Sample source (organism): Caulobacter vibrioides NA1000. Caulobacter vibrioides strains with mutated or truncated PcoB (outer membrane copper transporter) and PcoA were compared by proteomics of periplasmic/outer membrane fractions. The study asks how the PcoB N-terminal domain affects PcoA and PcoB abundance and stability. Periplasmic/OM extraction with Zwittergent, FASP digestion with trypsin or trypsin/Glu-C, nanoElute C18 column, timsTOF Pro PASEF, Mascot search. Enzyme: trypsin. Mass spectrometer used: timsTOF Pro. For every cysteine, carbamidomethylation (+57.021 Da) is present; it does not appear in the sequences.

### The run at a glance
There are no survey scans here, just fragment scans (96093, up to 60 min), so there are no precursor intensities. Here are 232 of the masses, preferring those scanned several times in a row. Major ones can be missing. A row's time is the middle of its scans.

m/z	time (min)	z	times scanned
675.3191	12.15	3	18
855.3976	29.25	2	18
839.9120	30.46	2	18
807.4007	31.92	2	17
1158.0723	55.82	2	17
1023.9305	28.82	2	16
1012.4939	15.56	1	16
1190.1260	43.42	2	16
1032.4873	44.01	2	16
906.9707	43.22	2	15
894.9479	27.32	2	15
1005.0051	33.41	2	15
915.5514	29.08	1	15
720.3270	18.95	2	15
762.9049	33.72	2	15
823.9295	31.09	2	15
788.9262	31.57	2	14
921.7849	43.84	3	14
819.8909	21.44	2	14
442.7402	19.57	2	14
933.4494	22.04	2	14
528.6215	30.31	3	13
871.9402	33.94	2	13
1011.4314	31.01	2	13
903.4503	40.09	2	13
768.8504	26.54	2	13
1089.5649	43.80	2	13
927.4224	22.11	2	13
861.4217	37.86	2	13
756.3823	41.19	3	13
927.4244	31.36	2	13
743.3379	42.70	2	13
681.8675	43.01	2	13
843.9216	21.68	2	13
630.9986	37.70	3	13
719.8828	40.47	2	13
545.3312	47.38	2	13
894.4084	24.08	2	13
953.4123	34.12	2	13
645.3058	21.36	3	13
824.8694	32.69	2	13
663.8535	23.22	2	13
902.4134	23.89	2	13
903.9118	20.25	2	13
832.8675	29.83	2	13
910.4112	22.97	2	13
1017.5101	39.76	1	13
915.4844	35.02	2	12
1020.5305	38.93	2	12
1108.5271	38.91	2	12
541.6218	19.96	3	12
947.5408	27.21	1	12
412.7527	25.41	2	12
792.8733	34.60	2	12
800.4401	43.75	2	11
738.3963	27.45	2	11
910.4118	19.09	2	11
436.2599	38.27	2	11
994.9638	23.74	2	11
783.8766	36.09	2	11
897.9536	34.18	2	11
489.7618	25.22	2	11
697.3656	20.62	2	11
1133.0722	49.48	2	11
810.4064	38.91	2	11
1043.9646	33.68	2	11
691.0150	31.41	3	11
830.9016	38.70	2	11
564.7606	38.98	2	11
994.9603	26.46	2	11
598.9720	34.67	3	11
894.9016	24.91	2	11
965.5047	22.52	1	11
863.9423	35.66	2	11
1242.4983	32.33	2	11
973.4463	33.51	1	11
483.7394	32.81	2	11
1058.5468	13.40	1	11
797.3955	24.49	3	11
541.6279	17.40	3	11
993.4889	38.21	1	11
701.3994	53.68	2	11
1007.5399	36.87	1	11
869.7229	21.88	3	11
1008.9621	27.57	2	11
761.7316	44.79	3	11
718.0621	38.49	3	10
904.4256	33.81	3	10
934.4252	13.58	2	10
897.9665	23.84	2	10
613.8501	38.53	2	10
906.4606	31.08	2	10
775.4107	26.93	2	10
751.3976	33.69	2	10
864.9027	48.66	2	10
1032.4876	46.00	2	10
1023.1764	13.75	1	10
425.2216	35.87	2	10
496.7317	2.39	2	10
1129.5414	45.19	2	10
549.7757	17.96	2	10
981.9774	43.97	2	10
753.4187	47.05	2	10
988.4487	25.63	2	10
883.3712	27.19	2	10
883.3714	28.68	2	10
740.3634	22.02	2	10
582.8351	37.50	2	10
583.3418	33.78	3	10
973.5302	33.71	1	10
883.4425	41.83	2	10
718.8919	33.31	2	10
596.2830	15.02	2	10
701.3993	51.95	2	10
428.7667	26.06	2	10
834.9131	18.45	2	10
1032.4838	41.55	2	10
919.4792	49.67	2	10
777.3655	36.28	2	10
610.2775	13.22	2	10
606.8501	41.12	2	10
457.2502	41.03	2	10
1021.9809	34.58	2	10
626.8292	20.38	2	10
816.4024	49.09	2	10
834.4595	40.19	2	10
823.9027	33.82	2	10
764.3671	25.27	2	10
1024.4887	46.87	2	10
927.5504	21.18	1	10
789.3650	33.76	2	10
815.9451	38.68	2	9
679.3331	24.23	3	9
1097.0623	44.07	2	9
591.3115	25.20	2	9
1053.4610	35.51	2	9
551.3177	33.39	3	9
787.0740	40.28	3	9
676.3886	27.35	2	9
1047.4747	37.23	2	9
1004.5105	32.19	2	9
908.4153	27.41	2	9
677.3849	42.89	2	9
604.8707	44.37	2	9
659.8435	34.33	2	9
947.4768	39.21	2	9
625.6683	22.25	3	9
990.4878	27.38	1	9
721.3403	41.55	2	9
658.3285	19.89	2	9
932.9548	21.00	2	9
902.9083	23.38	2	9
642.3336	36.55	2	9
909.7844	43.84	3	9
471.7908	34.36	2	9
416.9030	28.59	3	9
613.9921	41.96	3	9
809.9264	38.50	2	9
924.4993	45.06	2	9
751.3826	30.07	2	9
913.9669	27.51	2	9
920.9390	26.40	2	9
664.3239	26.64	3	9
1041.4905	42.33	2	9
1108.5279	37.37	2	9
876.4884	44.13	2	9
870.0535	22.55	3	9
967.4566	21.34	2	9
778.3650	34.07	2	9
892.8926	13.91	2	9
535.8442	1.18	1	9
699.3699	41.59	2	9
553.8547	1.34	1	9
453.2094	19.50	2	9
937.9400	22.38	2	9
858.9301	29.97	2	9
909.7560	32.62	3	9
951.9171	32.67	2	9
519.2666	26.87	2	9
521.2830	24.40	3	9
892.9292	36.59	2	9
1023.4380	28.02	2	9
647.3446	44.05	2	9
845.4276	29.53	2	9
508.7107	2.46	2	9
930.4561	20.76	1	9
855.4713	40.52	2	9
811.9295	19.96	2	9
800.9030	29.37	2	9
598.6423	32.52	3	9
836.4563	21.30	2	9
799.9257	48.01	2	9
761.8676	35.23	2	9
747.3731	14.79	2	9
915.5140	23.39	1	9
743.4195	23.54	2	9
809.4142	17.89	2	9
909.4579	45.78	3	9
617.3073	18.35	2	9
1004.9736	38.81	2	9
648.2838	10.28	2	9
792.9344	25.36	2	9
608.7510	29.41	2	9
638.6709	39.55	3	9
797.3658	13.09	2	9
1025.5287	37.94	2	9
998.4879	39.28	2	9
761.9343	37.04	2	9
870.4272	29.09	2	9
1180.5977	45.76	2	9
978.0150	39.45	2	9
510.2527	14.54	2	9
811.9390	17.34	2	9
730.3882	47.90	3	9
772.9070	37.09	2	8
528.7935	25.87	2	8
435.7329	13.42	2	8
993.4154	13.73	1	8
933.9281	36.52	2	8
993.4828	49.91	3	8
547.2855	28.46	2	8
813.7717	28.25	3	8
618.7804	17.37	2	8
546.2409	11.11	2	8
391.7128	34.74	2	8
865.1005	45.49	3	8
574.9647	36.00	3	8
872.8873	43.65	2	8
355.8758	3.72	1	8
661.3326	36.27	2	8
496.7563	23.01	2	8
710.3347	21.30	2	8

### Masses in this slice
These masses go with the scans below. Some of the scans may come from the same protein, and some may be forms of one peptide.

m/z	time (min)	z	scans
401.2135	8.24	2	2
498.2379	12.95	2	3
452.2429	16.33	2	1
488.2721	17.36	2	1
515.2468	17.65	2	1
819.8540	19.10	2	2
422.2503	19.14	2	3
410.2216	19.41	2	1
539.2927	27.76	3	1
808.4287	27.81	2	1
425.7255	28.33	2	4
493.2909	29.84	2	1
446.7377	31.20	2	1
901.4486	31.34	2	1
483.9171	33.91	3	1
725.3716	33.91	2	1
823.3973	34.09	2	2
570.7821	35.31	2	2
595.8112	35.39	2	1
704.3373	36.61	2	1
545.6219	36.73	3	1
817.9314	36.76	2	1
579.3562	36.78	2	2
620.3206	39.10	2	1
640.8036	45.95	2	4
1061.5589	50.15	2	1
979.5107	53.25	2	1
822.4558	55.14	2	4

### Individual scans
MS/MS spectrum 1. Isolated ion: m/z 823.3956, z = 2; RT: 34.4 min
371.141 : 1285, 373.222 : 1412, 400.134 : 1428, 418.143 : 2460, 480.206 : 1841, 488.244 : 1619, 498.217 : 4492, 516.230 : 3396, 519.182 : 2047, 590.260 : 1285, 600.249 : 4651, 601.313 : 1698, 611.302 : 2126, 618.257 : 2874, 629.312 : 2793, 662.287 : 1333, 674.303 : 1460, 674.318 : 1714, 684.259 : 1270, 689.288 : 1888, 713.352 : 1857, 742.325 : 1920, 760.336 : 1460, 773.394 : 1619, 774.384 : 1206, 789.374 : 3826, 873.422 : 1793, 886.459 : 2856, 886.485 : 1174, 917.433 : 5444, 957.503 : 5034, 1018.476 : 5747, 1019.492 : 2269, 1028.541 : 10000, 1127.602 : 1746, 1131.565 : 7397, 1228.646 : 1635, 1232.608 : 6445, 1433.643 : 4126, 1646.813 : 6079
Matched peaks: y10 1028.541 | y9 957.503 | b6-H2O 600.249 | b6 618.257 | y8 886.459 | b4 418.143 | b5 519.182 | b8-H2O 742.325 | b7 689.288 | b9 873.422 | y11 1127.602 | y12 1228.646 | y4 488.244 | y7 773.394 | y6 674.303 | b8 760.336 | b4-H2O 400.134 | y3 373.222 | a6 590.260
Rank 1: ACGETVAAIVDADPTR - confident, 99%
Protein: UDP-perosamine 4-acetyl transferase PerB (perB, A0A0H3C781)
Likely also present: EGDITLTGADDIAEAR (2+), giving b5 516.230 | b6 629.312 | y7 789.374 | y9 917.433 | y10 1018.476 | y11 1131.565 | y12 1232.608

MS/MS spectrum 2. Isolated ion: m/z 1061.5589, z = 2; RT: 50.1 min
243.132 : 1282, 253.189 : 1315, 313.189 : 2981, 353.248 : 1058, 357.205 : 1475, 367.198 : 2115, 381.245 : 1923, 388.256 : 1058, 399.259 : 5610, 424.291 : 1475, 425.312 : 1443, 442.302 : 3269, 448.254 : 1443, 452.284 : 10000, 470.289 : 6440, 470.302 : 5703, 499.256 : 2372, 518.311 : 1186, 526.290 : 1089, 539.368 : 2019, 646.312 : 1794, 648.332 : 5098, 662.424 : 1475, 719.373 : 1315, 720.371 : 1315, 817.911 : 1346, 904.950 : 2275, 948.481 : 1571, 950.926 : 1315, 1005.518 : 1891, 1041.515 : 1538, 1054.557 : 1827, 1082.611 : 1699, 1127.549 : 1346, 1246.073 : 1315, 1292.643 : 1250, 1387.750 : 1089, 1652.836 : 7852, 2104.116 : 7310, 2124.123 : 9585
Matched peaks: b5-H2O 452.284 | y15 1652.836 | b5 470.302 | b4 399.259 | y5 648.332 | a5 442.302 | b4-H2O 381.245 | b11 1082.611 | y18++ 948.481 | b7-H2O 662.424 | y15-H2O++ 817.911 | y10 1127.549 | y6 719.373 | int. PLTDV 526.290 | y3 388.256
Rank 1: LIATAPLTDVSSSFAMEQIK - fairly confident, 90%
Protein: AsnC-family transcriptional regulator (CCNA_00432, A0A0H3C5E2)

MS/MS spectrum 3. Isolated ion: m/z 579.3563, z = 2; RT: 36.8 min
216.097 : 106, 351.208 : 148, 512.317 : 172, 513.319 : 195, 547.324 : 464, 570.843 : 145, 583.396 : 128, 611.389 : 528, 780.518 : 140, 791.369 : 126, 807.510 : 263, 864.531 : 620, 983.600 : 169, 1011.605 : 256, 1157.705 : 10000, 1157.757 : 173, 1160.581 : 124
Matched peaks: p 1157.705 | b8 864.531 | b5 611.389 | y5 547.324 | b7 807.510 | b9 1011.605 | b4 512.317 | y9-H2O 983.600 | y3 351.208 | p-NH3++ 570.843 | a5 583.396
Rank 1: RLLEVPVGFK - confident, 99%
Protein: Phosphoglucomutase (CCNA_00083, A0A0H3C2P3)

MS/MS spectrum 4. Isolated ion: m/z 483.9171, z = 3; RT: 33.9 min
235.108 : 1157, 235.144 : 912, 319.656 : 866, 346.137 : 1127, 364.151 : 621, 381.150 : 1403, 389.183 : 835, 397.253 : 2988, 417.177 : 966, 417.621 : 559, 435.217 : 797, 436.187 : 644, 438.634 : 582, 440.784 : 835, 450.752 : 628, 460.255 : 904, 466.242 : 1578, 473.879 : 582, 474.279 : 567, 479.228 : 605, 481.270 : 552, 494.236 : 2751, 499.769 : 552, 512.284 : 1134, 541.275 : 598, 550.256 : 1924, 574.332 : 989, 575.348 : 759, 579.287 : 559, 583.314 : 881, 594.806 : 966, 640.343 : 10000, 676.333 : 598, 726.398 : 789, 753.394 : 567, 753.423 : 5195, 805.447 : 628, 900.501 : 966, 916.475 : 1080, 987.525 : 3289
Matched peaks: y6 640.343 | y7 753.423 | y9 987.525 | y3 397.253 | b5 550.256 | int. GADH 381.150 | int. YA 235.108 | y4 512.284 | int. YAE-H2O 346.137 | y8 900.501 | a2 235.144 | y5 583.314 | y8++ 450.752 | int. YAE 364.151
Rank 1: VYAESFLGADHLK - confident, 99%
Protein: Phosphoglucomutase (CCNA_00083, A0A0H3C2P3)

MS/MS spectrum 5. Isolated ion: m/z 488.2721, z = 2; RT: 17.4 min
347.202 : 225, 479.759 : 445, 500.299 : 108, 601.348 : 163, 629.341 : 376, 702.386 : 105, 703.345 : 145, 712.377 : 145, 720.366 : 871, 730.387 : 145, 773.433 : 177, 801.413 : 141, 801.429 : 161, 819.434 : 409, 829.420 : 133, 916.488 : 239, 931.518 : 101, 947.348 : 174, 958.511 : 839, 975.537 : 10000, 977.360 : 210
Matched peaks: p 975.537 | y6 720.366 | p-NH3++ 479.759 | y7 819.434 | b5 629.341 | y3 347.202 | a7 773.433 | a5 601.348 | b7 801.429 | b6-H2O 712.377 | y6-NH3 703.345 | b6 730.387 | b4 500.299
Rank 1: RVPFETAR - confident, 99%
Protein: Phosphoglucomutase (CCNA_00083, A0A0H3C2P3)

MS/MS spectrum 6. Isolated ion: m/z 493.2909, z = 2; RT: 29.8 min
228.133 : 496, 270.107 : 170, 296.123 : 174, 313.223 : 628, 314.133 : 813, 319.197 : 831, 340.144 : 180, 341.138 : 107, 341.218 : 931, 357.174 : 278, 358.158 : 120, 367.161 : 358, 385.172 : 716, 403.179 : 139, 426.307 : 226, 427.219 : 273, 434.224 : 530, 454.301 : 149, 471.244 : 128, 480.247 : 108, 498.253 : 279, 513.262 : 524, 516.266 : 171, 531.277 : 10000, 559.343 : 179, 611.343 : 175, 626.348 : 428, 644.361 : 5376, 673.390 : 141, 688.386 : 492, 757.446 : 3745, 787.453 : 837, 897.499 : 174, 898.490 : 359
Matched peaks: none
Rank 1: no peptide assigned
Some peaks fit a peptide that may have been co-isolated: GGIIIPDTAK (2+), giving b3 228.133 | y3 319.197 | b4 341.218 | y4 434.224 | b5 454.301 | y5 531.277 | y6 644.361 | y7 757.446

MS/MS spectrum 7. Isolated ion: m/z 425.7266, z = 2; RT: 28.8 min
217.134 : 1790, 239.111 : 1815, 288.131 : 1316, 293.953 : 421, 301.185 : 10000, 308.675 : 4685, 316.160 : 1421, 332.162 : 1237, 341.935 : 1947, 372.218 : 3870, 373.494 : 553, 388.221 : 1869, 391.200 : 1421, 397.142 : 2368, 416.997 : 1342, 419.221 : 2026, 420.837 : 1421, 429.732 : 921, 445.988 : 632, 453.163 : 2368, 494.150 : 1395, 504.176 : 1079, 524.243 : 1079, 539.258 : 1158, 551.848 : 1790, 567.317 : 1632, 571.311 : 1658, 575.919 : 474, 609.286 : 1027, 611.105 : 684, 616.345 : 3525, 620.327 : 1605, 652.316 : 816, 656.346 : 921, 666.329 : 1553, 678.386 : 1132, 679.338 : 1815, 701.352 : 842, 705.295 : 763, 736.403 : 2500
Matched peaks: y3 301.185 | y6++ 308.675 | y4 372.218 | y6 616.345 | b3 332.162
Rank 1: FSPFAPGK - fairly confident, 95%
Protein: DUF1330 domain-containing protein (CCNA_03572, A0A0H3CCJ9)

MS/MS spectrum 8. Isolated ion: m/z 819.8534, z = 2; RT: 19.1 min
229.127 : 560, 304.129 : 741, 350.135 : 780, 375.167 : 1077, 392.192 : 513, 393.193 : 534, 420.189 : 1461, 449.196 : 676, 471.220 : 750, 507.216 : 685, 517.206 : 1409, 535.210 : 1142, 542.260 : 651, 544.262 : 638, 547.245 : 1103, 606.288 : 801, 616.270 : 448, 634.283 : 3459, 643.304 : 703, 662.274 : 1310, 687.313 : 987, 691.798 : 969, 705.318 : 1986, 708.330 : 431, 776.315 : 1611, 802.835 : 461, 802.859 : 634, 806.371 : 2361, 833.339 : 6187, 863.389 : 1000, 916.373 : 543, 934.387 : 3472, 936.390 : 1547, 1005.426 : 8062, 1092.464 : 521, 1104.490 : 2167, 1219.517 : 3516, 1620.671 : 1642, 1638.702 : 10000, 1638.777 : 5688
Matched peaks: p 1638.702 | y10 1005.426 | y8 833.339 | y12 1219.517 | y9 934.387 | b7 634.283 | b9 806.371 | y11 1104.490 | b8 705.318 | y7 776.315 | b5 420.189 | b6-H2O 517.206 | y6 662.274 | b6 535.210 | y5 547.245 | b10 863.389 | b8-H2O 687.313 | y13++ 691.798 | a7 606.288 | int. AYD 350.135 | a6 507.216 | y9-H2O 916.373 | b12 1092.464 | a5 392.192 | b7-H2O 616.270
Rank 1: GGAAYDVATGNDADADR - confident, 99%
Protein: Phosphoglucomutase (CCNA_00083, A0A0H3C2P3)

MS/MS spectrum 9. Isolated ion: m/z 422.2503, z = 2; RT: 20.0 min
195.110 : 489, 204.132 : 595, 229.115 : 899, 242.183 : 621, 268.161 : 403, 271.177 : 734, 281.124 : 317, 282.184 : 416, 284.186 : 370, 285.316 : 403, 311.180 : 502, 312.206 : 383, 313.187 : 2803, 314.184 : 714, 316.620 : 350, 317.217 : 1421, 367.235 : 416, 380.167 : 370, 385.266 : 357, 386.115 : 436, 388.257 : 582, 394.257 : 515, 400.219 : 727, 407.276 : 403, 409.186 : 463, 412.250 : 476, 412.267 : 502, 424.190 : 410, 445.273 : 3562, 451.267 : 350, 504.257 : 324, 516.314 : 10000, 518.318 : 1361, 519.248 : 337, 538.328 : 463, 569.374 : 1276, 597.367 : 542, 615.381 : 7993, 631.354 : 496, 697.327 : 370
Matched peaks: y6 516.314 | y7 615.381 | y5 445.273 | int. AGAL 313.187 | y3 317.217 | b2 229.115 | int. LK 242.183 | y2 204.132 | y4 388.257
Rank 1: EVVAGALKG - confident, 99%
Protein: Phosphoglucomutase (CCNA_00083, A0A0H3C2P3)

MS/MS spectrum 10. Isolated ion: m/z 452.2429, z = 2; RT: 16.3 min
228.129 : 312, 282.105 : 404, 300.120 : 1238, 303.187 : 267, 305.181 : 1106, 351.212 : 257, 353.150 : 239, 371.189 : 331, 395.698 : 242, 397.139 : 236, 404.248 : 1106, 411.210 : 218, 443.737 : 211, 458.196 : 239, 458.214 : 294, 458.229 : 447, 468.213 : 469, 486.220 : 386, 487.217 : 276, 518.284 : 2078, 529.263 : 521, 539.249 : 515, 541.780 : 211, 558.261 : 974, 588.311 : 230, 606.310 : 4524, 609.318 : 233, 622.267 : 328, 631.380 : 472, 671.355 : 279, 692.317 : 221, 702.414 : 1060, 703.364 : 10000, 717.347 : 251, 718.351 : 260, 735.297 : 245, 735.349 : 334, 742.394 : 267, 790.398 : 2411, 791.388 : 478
Matched peaks: y7 703.364 | y6 606.310 | y8 790.398 | int. PSD 300.120 | y3 305.181 | y4 404.248 | int. PSDVS 486.220 | y8++ 395.698 | p-NH3++ 443.737
Rank 1: LSPSDVSAK - confident, 99%
Protein: Phosphoglucomutase (CCNA_00083, A0A0H3C2P3)

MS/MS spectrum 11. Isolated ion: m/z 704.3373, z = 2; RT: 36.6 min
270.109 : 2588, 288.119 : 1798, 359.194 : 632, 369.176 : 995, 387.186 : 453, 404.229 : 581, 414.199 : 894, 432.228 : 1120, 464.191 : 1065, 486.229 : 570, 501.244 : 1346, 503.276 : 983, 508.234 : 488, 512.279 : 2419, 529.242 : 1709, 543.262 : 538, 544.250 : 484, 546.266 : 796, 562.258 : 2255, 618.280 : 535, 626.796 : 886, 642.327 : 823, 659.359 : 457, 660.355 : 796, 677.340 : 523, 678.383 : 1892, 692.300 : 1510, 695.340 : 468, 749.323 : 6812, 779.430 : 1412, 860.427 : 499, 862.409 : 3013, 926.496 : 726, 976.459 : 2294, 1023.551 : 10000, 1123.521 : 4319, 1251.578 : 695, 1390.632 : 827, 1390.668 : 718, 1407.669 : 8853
Matched peaks: p 1407.669 | y6 749.323 | y9 1123.521 | y7 862.409 | y8 976.459 | y9++ 562.258 | b6-NH3 529.242 | y5 692.300 | b5 432.228 | y3 464.191 | int. NLGE 414.199 | b7-NH3 642.327 | b6 546.266 | y11 1251.578 | a5 404.229 | p-H2O++ 695.340 | b7 659.359
Rank 1: GVGAFNLGEVCER - confident, 99%
Protein: Histidine phosphotransferase ShpA (shpA, A0A0H3C8T5)

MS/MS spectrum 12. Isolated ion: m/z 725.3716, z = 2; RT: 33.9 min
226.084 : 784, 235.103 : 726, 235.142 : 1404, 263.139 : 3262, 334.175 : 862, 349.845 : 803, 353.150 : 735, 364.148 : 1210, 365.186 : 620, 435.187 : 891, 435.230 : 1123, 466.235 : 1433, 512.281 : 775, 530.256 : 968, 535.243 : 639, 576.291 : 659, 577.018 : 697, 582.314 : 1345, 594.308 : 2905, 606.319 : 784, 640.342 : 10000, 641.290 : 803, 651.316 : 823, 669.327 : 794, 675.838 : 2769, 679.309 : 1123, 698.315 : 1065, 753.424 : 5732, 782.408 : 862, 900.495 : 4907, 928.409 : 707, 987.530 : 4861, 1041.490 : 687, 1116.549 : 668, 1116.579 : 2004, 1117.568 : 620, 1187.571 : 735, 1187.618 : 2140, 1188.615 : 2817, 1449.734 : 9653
The same neutral mass as scan 4, in a different charge state and at about the same time. Shared peaks include scan 4's y4, y6, y7, y8 and y9.
Matched peaks: y6 640.342 | p 1449.734 | y7 753.424 | y8 900.495 | y9 987.530 | b2 263.139 | y11++ 594.308 | y11 isotope 1188.615 | y12++ 675.838 | y11 1187.618 | y10 1116.579 | a2 235.142 | int. YAE 364.148 | b6-H2O 679.309 | int. AESF 435.187 | b3 334.175 | y4 512.281
Rank 1: VYAESFLGADHLK - confident, 99%
Protein: Phosphoglucomutase (CCNA_00083, A0A0H3C2P3)

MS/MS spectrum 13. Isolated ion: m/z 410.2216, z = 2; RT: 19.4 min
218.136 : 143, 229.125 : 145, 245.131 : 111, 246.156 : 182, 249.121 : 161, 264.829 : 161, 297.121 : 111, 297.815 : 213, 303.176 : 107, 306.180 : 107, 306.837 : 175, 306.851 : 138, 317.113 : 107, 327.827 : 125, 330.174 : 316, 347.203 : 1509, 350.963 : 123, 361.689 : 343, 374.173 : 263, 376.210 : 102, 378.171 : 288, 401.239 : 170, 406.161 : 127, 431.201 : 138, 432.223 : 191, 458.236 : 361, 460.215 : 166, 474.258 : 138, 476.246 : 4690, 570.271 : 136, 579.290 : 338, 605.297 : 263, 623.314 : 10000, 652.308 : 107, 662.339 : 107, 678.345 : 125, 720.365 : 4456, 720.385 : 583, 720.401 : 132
Matched peaks: y5 623.314 | y4 476.246 | y6 720.365 | y3 347.203 | y4-H2O 458.236 | y3-NH3 330.174 | int. PFE 374.173 | y2 246.156
Rank 1: VPFETAR - confident, 99%
Protein: Phosphoglucomutase (CCNA_00083, A0A0H3C2P3)

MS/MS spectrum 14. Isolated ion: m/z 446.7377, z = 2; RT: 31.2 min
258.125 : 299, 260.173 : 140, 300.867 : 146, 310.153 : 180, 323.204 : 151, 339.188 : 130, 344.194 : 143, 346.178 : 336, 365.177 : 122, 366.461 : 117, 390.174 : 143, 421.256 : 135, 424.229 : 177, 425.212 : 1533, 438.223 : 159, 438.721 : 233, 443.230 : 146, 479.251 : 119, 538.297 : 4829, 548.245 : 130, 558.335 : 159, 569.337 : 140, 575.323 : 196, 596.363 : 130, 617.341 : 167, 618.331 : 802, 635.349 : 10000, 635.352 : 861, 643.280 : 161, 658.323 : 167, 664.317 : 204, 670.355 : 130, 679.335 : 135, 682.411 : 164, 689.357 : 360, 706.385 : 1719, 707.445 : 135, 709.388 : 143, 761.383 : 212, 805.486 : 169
Matched peaks: y4 538.297 | y6 706.385 | y3 425.212 | y5 635.352 | y5-NH3 618.331 | y6-NH3 689.357 | b2 258.125 | y5-H2O 617.341 | p-NH3++ 438.223
Rank 1: WAPLSYR - confident, 99%
Protein: DUF2849 domain-containing protein (CCNA_01176, A0A0H3C8U1)

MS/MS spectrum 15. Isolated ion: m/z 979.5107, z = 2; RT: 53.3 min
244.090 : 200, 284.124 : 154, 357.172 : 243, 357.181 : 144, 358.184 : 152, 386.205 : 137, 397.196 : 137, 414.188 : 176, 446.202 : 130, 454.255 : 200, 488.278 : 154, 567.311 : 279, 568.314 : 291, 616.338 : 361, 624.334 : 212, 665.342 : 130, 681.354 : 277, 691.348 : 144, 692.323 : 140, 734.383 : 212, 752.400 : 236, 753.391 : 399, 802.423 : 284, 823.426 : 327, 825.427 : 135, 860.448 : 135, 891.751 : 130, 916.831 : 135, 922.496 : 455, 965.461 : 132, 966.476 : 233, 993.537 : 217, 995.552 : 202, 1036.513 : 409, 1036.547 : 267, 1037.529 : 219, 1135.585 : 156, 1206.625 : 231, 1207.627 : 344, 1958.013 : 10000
Matched peaks: p 1958.013 | b11 922.496 | y9 1036.513 | y6 616.338 | y11 isotope 1207.627 | b10 823.426 | y7 802.423 | b6 567.311 | b8 681.354 | b9 752.400 | y11 1206.625 | b12 993.537 | b7 624.334 | b9-H2O 734.383 | int. GAD 244.090 | y10 1135.585 | int. ADP 284.124 | y4 488.278 | b4 357.181
Rank 1: IGADPLGGAAVAYWGAIAER - confident, 99%
Protein: Phosphoglucomutase (CCNA_00083, A0A0H3C2P3)

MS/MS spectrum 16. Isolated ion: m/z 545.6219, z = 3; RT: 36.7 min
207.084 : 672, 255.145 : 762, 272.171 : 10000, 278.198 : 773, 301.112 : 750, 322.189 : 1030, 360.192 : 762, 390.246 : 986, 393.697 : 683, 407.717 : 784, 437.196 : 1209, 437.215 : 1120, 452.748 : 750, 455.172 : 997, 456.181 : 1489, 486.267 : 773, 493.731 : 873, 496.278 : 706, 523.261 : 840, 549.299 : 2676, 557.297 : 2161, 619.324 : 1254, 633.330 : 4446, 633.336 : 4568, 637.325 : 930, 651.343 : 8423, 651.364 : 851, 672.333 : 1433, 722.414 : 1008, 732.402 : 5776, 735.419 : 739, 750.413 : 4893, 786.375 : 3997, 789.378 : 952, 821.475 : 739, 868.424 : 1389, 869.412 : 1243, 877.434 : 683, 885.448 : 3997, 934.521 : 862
Matched peaks: y2 272.171 | b6 651.343 | b7-H2O 732.402 | b7 750.413 | b6-H2O 633.336 | y7 786.375 | y8 885.448 | y5 557.297 | y6 672.333 | y8-NH3 868.424 | b4 437.215 | b3 322.189 | y4 486.267 | y2-NH3 255.145 | y7++ 393.697
Rank 1: HALDLTVVNDAVDPR - confident, 99%
Protein: Phosphoglucomutase (CCNA_00083, A0A0H3C2P3)

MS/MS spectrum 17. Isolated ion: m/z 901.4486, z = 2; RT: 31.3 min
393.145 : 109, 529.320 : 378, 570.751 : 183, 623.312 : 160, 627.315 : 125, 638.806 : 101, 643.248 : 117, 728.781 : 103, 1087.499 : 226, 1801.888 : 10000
Matched peaks: p 1801.888 | y4 529.320 | b11 1087.499 | y5-NH3 627.315
Rank 1: ACGETVAAIVDADPTRR - tentative, 60%
Protein: UDP-perosamine 4-acetyl transferase PerB (perB, A0A0H3C781), if the peptide is right

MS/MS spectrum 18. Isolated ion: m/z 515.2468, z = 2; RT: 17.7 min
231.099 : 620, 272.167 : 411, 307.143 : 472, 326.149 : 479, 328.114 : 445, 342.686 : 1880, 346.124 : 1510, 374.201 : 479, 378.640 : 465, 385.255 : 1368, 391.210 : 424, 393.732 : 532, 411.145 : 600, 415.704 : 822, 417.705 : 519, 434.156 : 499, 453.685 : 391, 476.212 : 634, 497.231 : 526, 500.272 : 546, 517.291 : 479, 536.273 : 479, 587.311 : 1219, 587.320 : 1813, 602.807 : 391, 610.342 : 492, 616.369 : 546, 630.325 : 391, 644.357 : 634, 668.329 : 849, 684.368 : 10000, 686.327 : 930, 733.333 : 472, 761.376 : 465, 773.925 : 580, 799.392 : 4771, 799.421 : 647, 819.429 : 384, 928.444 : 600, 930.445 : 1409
Matched peaks: y6 684.368 | y7 799.392 | y6++ 342.686 | b3 346.124 | y3 385.255 | y5 587.311 | b2 231.099 | y8 928.444 | b3-H2O 328.114 | y2 272.167
Rank 1: TEDPSDLPR - confident, 99%
Protein: Excisionase (CCNA_00477, A0A0H3C5Y8)

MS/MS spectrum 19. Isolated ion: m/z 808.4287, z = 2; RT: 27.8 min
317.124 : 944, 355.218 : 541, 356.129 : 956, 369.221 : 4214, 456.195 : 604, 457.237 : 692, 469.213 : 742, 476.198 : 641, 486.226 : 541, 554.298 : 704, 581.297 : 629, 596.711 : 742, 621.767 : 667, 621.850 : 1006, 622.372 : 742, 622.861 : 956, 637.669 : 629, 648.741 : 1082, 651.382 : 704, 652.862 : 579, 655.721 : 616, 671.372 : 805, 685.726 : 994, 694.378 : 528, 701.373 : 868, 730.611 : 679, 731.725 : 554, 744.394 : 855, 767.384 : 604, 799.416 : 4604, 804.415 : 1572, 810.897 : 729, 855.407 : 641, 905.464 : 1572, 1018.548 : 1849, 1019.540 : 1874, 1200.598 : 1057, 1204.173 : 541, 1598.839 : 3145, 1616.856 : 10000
Matched peaks: y9 1018.548 | y7 804.415 | y8 905.464 | y11++ 622.861 | b6-NH3 581.297 | b7-NH3 694.378
Rank 1: QADGLLLTPSHNPPR - confident, 99%
Protein: Phosphoglucomutase (CCNA_00083, A0A0H3C2P3)

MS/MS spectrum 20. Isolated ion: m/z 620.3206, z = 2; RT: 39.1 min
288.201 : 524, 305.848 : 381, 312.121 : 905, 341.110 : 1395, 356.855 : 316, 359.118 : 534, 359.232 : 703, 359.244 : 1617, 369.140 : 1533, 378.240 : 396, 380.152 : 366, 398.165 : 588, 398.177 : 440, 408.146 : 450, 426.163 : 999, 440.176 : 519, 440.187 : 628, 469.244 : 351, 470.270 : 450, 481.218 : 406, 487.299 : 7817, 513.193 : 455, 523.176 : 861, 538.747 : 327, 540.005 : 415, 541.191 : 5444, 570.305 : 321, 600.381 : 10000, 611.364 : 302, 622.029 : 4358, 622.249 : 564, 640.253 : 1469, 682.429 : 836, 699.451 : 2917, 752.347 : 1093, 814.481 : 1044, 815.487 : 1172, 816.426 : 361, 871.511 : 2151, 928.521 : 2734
Matched peaks: y5 600.381 | y4 487.299 | b6 541.191 | y6 699.451 | y9 928.521 | y8 871.511 | y3 359.244 | b4 369.140 | b7 640.253 | y7 814.481 | b5 426.163 | b3 312.121 | b6-H2O 523.176 | y6-NH3 682.429 | a5 398.165 | b7-H2O 622.249 | int. EGGD 359.118 | y2 288.201 | a6 513.193 | b5-H2O 408.146 | y4-NH3 470.270
Rank 1: (pyro)-QAEGGDVIQALR - confident, 99%
Protein: DUF2849 domain-containing protein (CCNA_01176, A0A0H3C8U1)

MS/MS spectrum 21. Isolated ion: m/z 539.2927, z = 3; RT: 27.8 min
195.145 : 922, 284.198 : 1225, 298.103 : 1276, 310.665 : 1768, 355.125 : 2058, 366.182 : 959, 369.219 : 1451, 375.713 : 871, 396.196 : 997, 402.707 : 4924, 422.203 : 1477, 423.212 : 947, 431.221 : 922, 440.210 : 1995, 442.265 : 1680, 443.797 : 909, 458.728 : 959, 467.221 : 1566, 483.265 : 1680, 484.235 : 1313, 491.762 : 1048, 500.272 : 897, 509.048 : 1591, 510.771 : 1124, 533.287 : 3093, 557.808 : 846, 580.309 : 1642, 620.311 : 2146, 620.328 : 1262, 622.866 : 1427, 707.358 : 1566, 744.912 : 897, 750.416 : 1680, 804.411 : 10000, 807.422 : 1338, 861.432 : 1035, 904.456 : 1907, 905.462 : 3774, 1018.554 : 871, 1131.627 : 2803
Same neutral mass as scan 19, at another charge and at about the same time. The peaks in common include scan 19's y7, y8, y9 and y11++.
Matched peaks: y7 804.411 | y7++ 402.707 | y8 905.462 | p-H2O+++ 533.287 | y10 1131.627 | b4-NH3 355.125 | y5++ 310.665 | y4 483.265 | b6-H2O 580.309 | b5-H2O 467.221 | y6 707.358 | y3 369.219 | y11++ 622.866 | b3-NH3 298.103 | y5 620.328 | int. GLL 284.198 | y9 1018.554 | y10-NH3++ 557.808
Rank 1: QADGLLLTPSHNPPR - confident, 99%
Protein: Phosphoglucomutase (CCNA_00083, A0A0H3C2P3)

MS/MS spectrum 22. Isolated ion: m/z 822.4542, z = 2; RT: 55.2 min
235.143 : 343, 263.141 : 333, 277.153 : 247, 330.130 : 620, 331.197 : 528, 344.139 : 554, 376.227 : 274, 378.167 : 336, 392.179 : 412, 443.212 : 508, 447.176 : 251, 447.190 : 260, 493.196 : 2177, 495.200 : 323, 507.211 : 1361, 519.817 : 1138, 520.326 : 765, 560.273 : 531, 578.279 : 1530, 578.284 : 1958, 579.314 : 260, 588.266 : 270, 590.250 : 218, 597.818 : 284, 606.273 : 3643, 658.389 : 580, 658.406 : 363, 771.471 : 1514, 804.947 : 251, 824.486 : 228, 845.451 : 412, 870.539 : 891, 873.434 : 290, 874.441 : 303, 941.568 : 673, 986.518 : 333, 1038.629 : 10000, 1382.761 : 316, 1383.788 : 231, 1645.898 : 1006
Matched peaks: y10 1038.629 | b5 606.273 | b4 493.196 | a5 578.279 | y7 771.471 | y10++ 519.817 | y8 870.539 | y9 941.568 | int. VDD 330.130 | y6 658.389 | int. VDDL 443.212 | a2 235.143 | b3 378.167 | b2 263.141 | b9 986.518 | b8 isotope 874.441 | b8 873.434 | b5-H2O 588.266
Rank 1: YVDDLPAVIDIAAIR - confident, 99%
Protein: Phosphoglucomutase (CCNA_00083, A0A0H3C2P3)

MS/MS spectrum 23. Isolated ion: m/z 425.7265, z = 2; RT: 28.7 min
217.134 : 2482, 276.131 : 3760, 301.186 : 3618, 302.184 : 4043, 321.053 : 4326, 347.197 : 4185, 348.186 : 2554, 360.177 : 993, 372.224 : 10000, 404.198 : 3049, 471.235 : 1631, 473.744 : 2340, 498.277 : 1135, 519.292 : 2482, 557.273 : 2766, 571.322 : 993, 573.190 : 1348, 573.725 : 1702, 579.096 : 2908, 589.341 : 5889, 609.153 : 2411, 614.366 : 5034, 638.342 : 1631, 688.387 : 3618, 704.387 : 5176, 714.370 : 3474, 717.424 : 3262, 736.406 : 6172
Matched peaks: y4 372.224 | y3 301.186 | y5 519.292
Rank 1: FSPFAPGK - fairly confident, 90%
Protein: DUF1330 domain-containing protein (CCNA_03572, A0A0H3CCJ9)

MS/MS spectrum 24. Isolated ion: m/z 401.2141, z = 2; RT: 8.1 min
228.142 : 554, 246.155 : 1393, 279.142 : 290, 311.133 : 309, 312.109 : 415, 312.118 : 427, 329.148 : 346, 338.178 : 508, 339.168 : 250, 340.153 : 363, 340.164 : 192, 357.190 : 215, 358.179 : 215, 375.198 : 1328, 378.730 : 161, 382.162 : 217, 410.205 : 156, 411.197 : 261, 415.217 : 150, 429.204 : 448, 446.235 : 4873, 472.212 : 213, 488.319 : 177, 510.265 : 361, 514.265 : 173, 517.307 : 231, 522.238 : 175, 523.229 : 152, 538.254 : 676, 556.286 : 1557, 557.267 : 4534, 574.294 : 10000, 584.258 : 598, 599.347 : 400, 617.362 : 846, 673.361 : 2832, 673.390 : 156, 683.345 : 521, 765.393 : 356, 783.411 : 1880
Matched peaks: y5 574.294 | y4 446.235 | y5-NH3 557.267 | y6 673.361 | y5-H2O 556.286 | y2 246.155 | y3 375.198 | b3-H2O 338.178 | y4-NH3 429.204 | b3-NH3 339.168 | y3-H2O 357.190 | b4-NH3 410.205
Rank 1: QVQAEAR - confident, 99%
Protein: Phosphoglucomutase (CCNA_00083, A0A0H3C2P3)

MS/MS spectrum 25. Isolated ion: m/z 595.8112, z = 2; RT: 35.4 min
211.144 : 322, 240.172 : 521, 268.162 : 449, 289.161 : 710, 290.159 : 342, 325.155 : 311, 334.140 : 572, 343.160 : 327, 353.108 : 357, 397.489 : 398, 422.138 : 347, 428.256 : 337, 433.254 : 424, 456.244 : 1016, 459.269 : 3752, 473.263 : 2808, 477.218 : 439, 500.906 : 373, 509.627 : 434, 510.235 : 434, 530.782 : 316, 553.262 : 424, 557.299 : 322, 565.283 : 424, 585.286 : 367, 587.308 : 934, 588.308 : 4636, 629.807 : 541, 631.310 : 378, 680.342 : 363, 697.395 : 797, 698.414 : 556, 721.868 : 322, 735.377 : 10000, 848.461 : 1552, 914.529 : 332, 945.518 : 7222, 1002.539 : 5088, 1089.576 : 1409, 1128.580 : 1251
Matched peaks: y7 735.377 | y9 945.518 | y10 1002.539 | y6 588.308 | y5 459.269 | y9++ 473.263 | y8 848.461 | y11 1089.576 | b5 456.244 | y3 289.161 | int. FEG 334.140 | b4 343.160 | int. PI 211.144 | b4-H2O 325.155
Rank 1: TSGPIFEGLGGR - confident, 99%
Protein: DUF1330 domain-containing protein (CCNA_03572, A0A0H3CCJ9)

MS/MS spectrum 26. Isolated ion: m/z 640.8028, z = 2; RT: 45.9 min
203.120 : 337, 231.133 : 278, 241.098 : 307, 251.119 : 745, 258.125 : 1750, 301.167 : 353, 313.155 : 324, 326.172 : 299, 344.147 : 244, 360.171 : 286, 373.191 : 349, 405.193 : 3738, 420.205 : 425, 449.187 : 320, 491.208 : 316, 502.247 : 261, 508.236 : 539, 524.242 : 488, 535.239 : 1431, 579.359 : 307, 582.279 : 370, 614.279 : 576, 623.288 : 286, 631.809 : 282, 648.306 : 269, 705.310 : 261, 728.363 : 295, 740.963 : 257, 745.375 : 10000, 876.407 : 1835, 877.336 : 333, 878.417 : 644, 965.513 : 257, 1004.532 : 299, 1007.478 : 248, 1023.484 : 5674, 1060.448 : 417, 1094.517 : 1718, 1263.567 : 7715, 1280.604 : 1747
Matched peaks: y7 745.375 | y9 1023.484 | b3 405.193 | y8 876.407 | b2 258.125 | p 1280.604 | y10 1094.517 | y5 535.239 | y4 420.205 | y7++ 373.191 | int. PLD 326.172 | b6-H2O 728.363 | p-H2O++ 631.809
Rank 1: WAFMPLDTDGK - confident, 99%
Protein: Phosphoglucomutase (CCNA_00083, A0A0H3C2P3)

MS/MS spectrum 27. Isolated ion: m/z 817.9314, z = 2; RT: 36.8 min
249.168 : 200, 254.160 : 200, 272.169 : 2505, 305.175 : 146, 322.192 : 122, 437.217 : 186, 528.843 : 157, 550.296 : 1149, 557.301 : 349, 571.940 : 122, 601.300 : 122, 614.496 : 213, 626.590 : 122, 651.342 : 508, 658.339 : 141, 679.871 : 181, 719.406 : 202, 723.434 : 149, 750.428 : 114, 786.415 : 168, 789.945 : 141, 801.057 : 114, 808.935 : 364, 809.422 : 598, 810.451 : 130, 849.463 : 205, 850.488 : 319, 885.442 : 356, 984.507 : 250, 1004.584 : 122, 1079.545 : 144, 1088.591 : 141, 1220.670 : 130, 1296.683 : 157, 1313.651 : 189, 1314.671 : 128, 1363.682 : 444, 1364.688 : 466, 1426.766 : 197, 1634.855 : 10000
The same neutral mass as scan 16, in a different charge state and at about the same time. The peaks in common include scan 16's b3, b4, b6, b7, y2, y5 and y8.
Matched peaks: y2 272.169 | b5 550.296 | p-NH3++ 809.422 | b6 651.342 | b13 isotope 1364.688 | b13 1363.682 | p-H2O++ 808.935 | y8 885.442 | y5 557.301 | y9 984.507 | y2-H2O 254.160 | y13 1426.766 | y12 1313.651 | b4 437.217 | b3 322.192 | b7 750.428
Rank 1: HALDLTVVNDAVDPR - confident, 99%
Protein: Phosphoglucomutase (CCNA_00083, A0A0H3C2P3)

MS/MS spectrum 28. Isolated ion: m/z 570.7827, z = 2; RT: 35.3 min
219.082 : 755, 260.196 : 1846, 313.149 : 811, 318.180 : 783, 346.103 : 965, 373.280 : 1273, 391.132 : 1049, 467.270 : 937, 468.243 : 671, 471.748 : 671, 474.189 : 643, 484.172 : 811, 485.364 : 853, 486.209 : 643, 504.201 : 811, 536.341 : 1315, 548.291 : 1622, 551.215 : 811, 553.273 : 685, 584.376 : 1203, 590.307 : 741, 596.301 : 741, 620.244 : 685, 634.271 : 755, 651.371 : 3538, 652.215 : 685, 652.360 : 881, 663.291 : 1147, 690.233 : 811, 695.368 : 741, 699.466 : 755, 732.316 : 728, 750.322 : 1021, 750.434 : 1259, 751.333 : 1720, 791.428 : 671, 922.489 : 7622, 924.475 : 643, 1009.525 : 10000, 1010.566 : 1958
Matched peaks: y9 1009.525 | y8 922.489 | y5 651.371 | y2 260.196 | y4 536.341 | y3 373.280 | y6 750.434 | b4 391.132 | b2 219.082
Rank 1: MSGDVDYLLK - confident, 99%
Protein: AsnC-family transcriptional regulator (CCNA_00432, A0A0H3C5E2)

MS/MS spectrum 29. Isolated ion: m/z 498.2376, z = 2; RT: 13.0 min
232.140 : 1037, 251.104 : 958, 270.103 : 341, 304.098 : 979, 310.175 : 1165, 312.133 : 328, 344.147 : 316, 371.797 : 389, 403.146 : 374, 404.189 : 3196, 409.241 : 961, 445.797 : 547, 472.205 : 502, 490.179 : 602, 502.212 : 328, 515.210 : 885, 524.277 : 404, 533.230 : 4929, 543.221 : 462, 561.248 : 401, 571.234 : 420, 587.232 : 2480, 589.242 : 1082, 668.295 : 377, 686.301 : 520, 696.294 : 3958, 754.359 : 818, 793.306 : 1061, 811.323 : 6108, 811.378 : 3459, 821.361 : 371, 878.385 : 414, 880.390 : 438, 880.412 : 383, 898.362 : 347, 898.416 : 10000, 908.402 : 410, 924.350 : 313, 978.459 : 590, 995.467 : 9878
Matched peaks: y8 898.416 | p 995.467 | y7 811.378 | b6 587.232 | y2 310.175 | y3 409.241 | y6 754.359 | b7 686.301 | b5 472.205 | y4 524.277 | y8-H2O 880.412 | b7-H2O 668.295 | int. GTED 403.146 | int. EDV 344.147
Rank 1: PSGTEDVYK - confident, 99%
Protein: Phosphoglucomutase (CCNA_00083, A0A0H3C2P3)

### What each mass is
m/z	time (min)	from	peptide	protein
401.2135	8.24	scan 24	QVQAEAR	Phosphoglucomutase (A0A0H3C2P3)
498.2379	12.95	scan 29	PSGTEDVYK	Phosphoglucomutase (A0A0H3C2P3)
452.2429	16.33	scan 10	LSPSDVSAK	Phosphoglucomutase (A0A0H3C2P3)
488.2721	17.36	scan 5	RVPFETAR	Phosphoglucomutase (A0A0H3C2P3)
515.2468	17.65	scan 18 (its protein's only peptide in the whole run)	TEDPSDLPR	Excisionase (A0A0H3C5Y8) (rests on one peptide)
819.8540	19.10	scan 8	GGAAYDVATGNDADADR	Phosphoglucomutase (A0A0H3C2P3)
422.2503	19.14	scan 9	EVVAGALKG	Phosphoglucomutase (A0A0H3C2P3)
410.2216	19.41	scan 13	VPFETAR	Phosphoglucomutase (A0A0H3C2P3)
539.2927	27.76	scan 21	QADGLLLTPSHNPPR	Phosphoglucomutase (A0A0H3C2P3)
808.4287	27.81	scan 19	QADGLLLTPSHNPPR	Phosphoglucomutase (A0A0H3C2P3)
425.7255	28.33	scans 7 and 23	FSPFAPGK	DUF1330 domain-containing protein (A0A0H3CCJ9)
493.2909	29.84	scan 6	no label	-
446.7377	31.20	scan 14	WAPLSYR	DUF2849 domain-containing protein (A0A0H3C8U1)
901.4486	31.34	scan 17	ACGETVAAIVDADPTRR (uncertain)	perB, if the peptide is right
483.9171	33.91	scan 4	VYAESFLGADHLK	Phosphoglucomutase (A0A0H3C2P3)
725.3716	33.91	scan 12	VYAESFLGADHLK	Phosphoglucomutase (A0A0H3C2P3)
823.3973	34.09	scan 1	ACGETVAAIVDADPTR	perB
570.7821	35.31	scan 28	MSGDVDYLLK	AsnC-family transcriptional regulator (A0A0H3C5E2)
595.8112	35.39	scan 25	TSGPIFEGLGGR	DUF1330 domain-containing protein (A0A0H3CCJ9)
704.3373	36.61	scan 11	GVGAFNLGEVCER	shpA
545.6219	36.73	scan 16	HALDLTVVNDAVDPR	Phosphoglucomutase (A0A0H3C2P3)
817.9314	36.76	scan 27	HALDLTVVNDAVDPR	Phosphoglucomutase (A0A0H3C2P3)
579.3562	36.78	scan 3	RLLEVPVGFK	Phosphoglucomutase (A0A0H3C2P3)
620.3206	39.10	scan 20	(pyro)-QAEGGDVIQALR	DUF2849 domain-containing protein (A0A0H3C8U1)
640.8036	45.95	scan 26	WAFMPLDTDGK	Phosphoglucomutase (A0A0H3C2P3)
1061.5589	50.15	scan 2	LIATAPLTDVSSSFAMEQIK	AsnC-family transcriptional regulator (A0A0H3C5E2)
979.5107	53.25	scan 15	IGADPLGGAAVAYWGAIAER	Phosphoglucomutase (A0A0H3C2P3)
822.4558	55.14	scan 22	YVDDLPAVIDIAAIR	Phosphoglucomutase (A0A0H3C2P3)

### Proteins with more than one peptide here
- Scans 2 and 28: 2 peptides of AsnC-family transcriptional regulator (CCNA_00432, A0A0H3C5E2). These scans cover residues 110-119 and 135-154 of its 164 residues.
- Scans 3, 4, 5, 8, 9, 10, 12, 13, 15, 16, 19, 21, 22, 24, 26, 27 and 29: 14 peptides of Phosphoglucomutase (CCNA_00083, A0A0H3C2P3). These scans cover residues 136-150, 189-196, 208-222, 228-273, 293-309, 366-375, 464-472 and 509-546 of its 546 residues.
- Scans 7, 23 and 25: 2 peptides of DUF1330 domain-containing protein (CCNA_03572, A0A0H3CCJ9). These scans cover residues 60-71 and 132-139 of its 143 residues.
- Scans 14 and 20: 2 peptides of DUF2849 domain-containing protein (CCNA_01176, A0A0H3C8U1). These scans cover residues 67-73 and 90-101 of its 119 residues.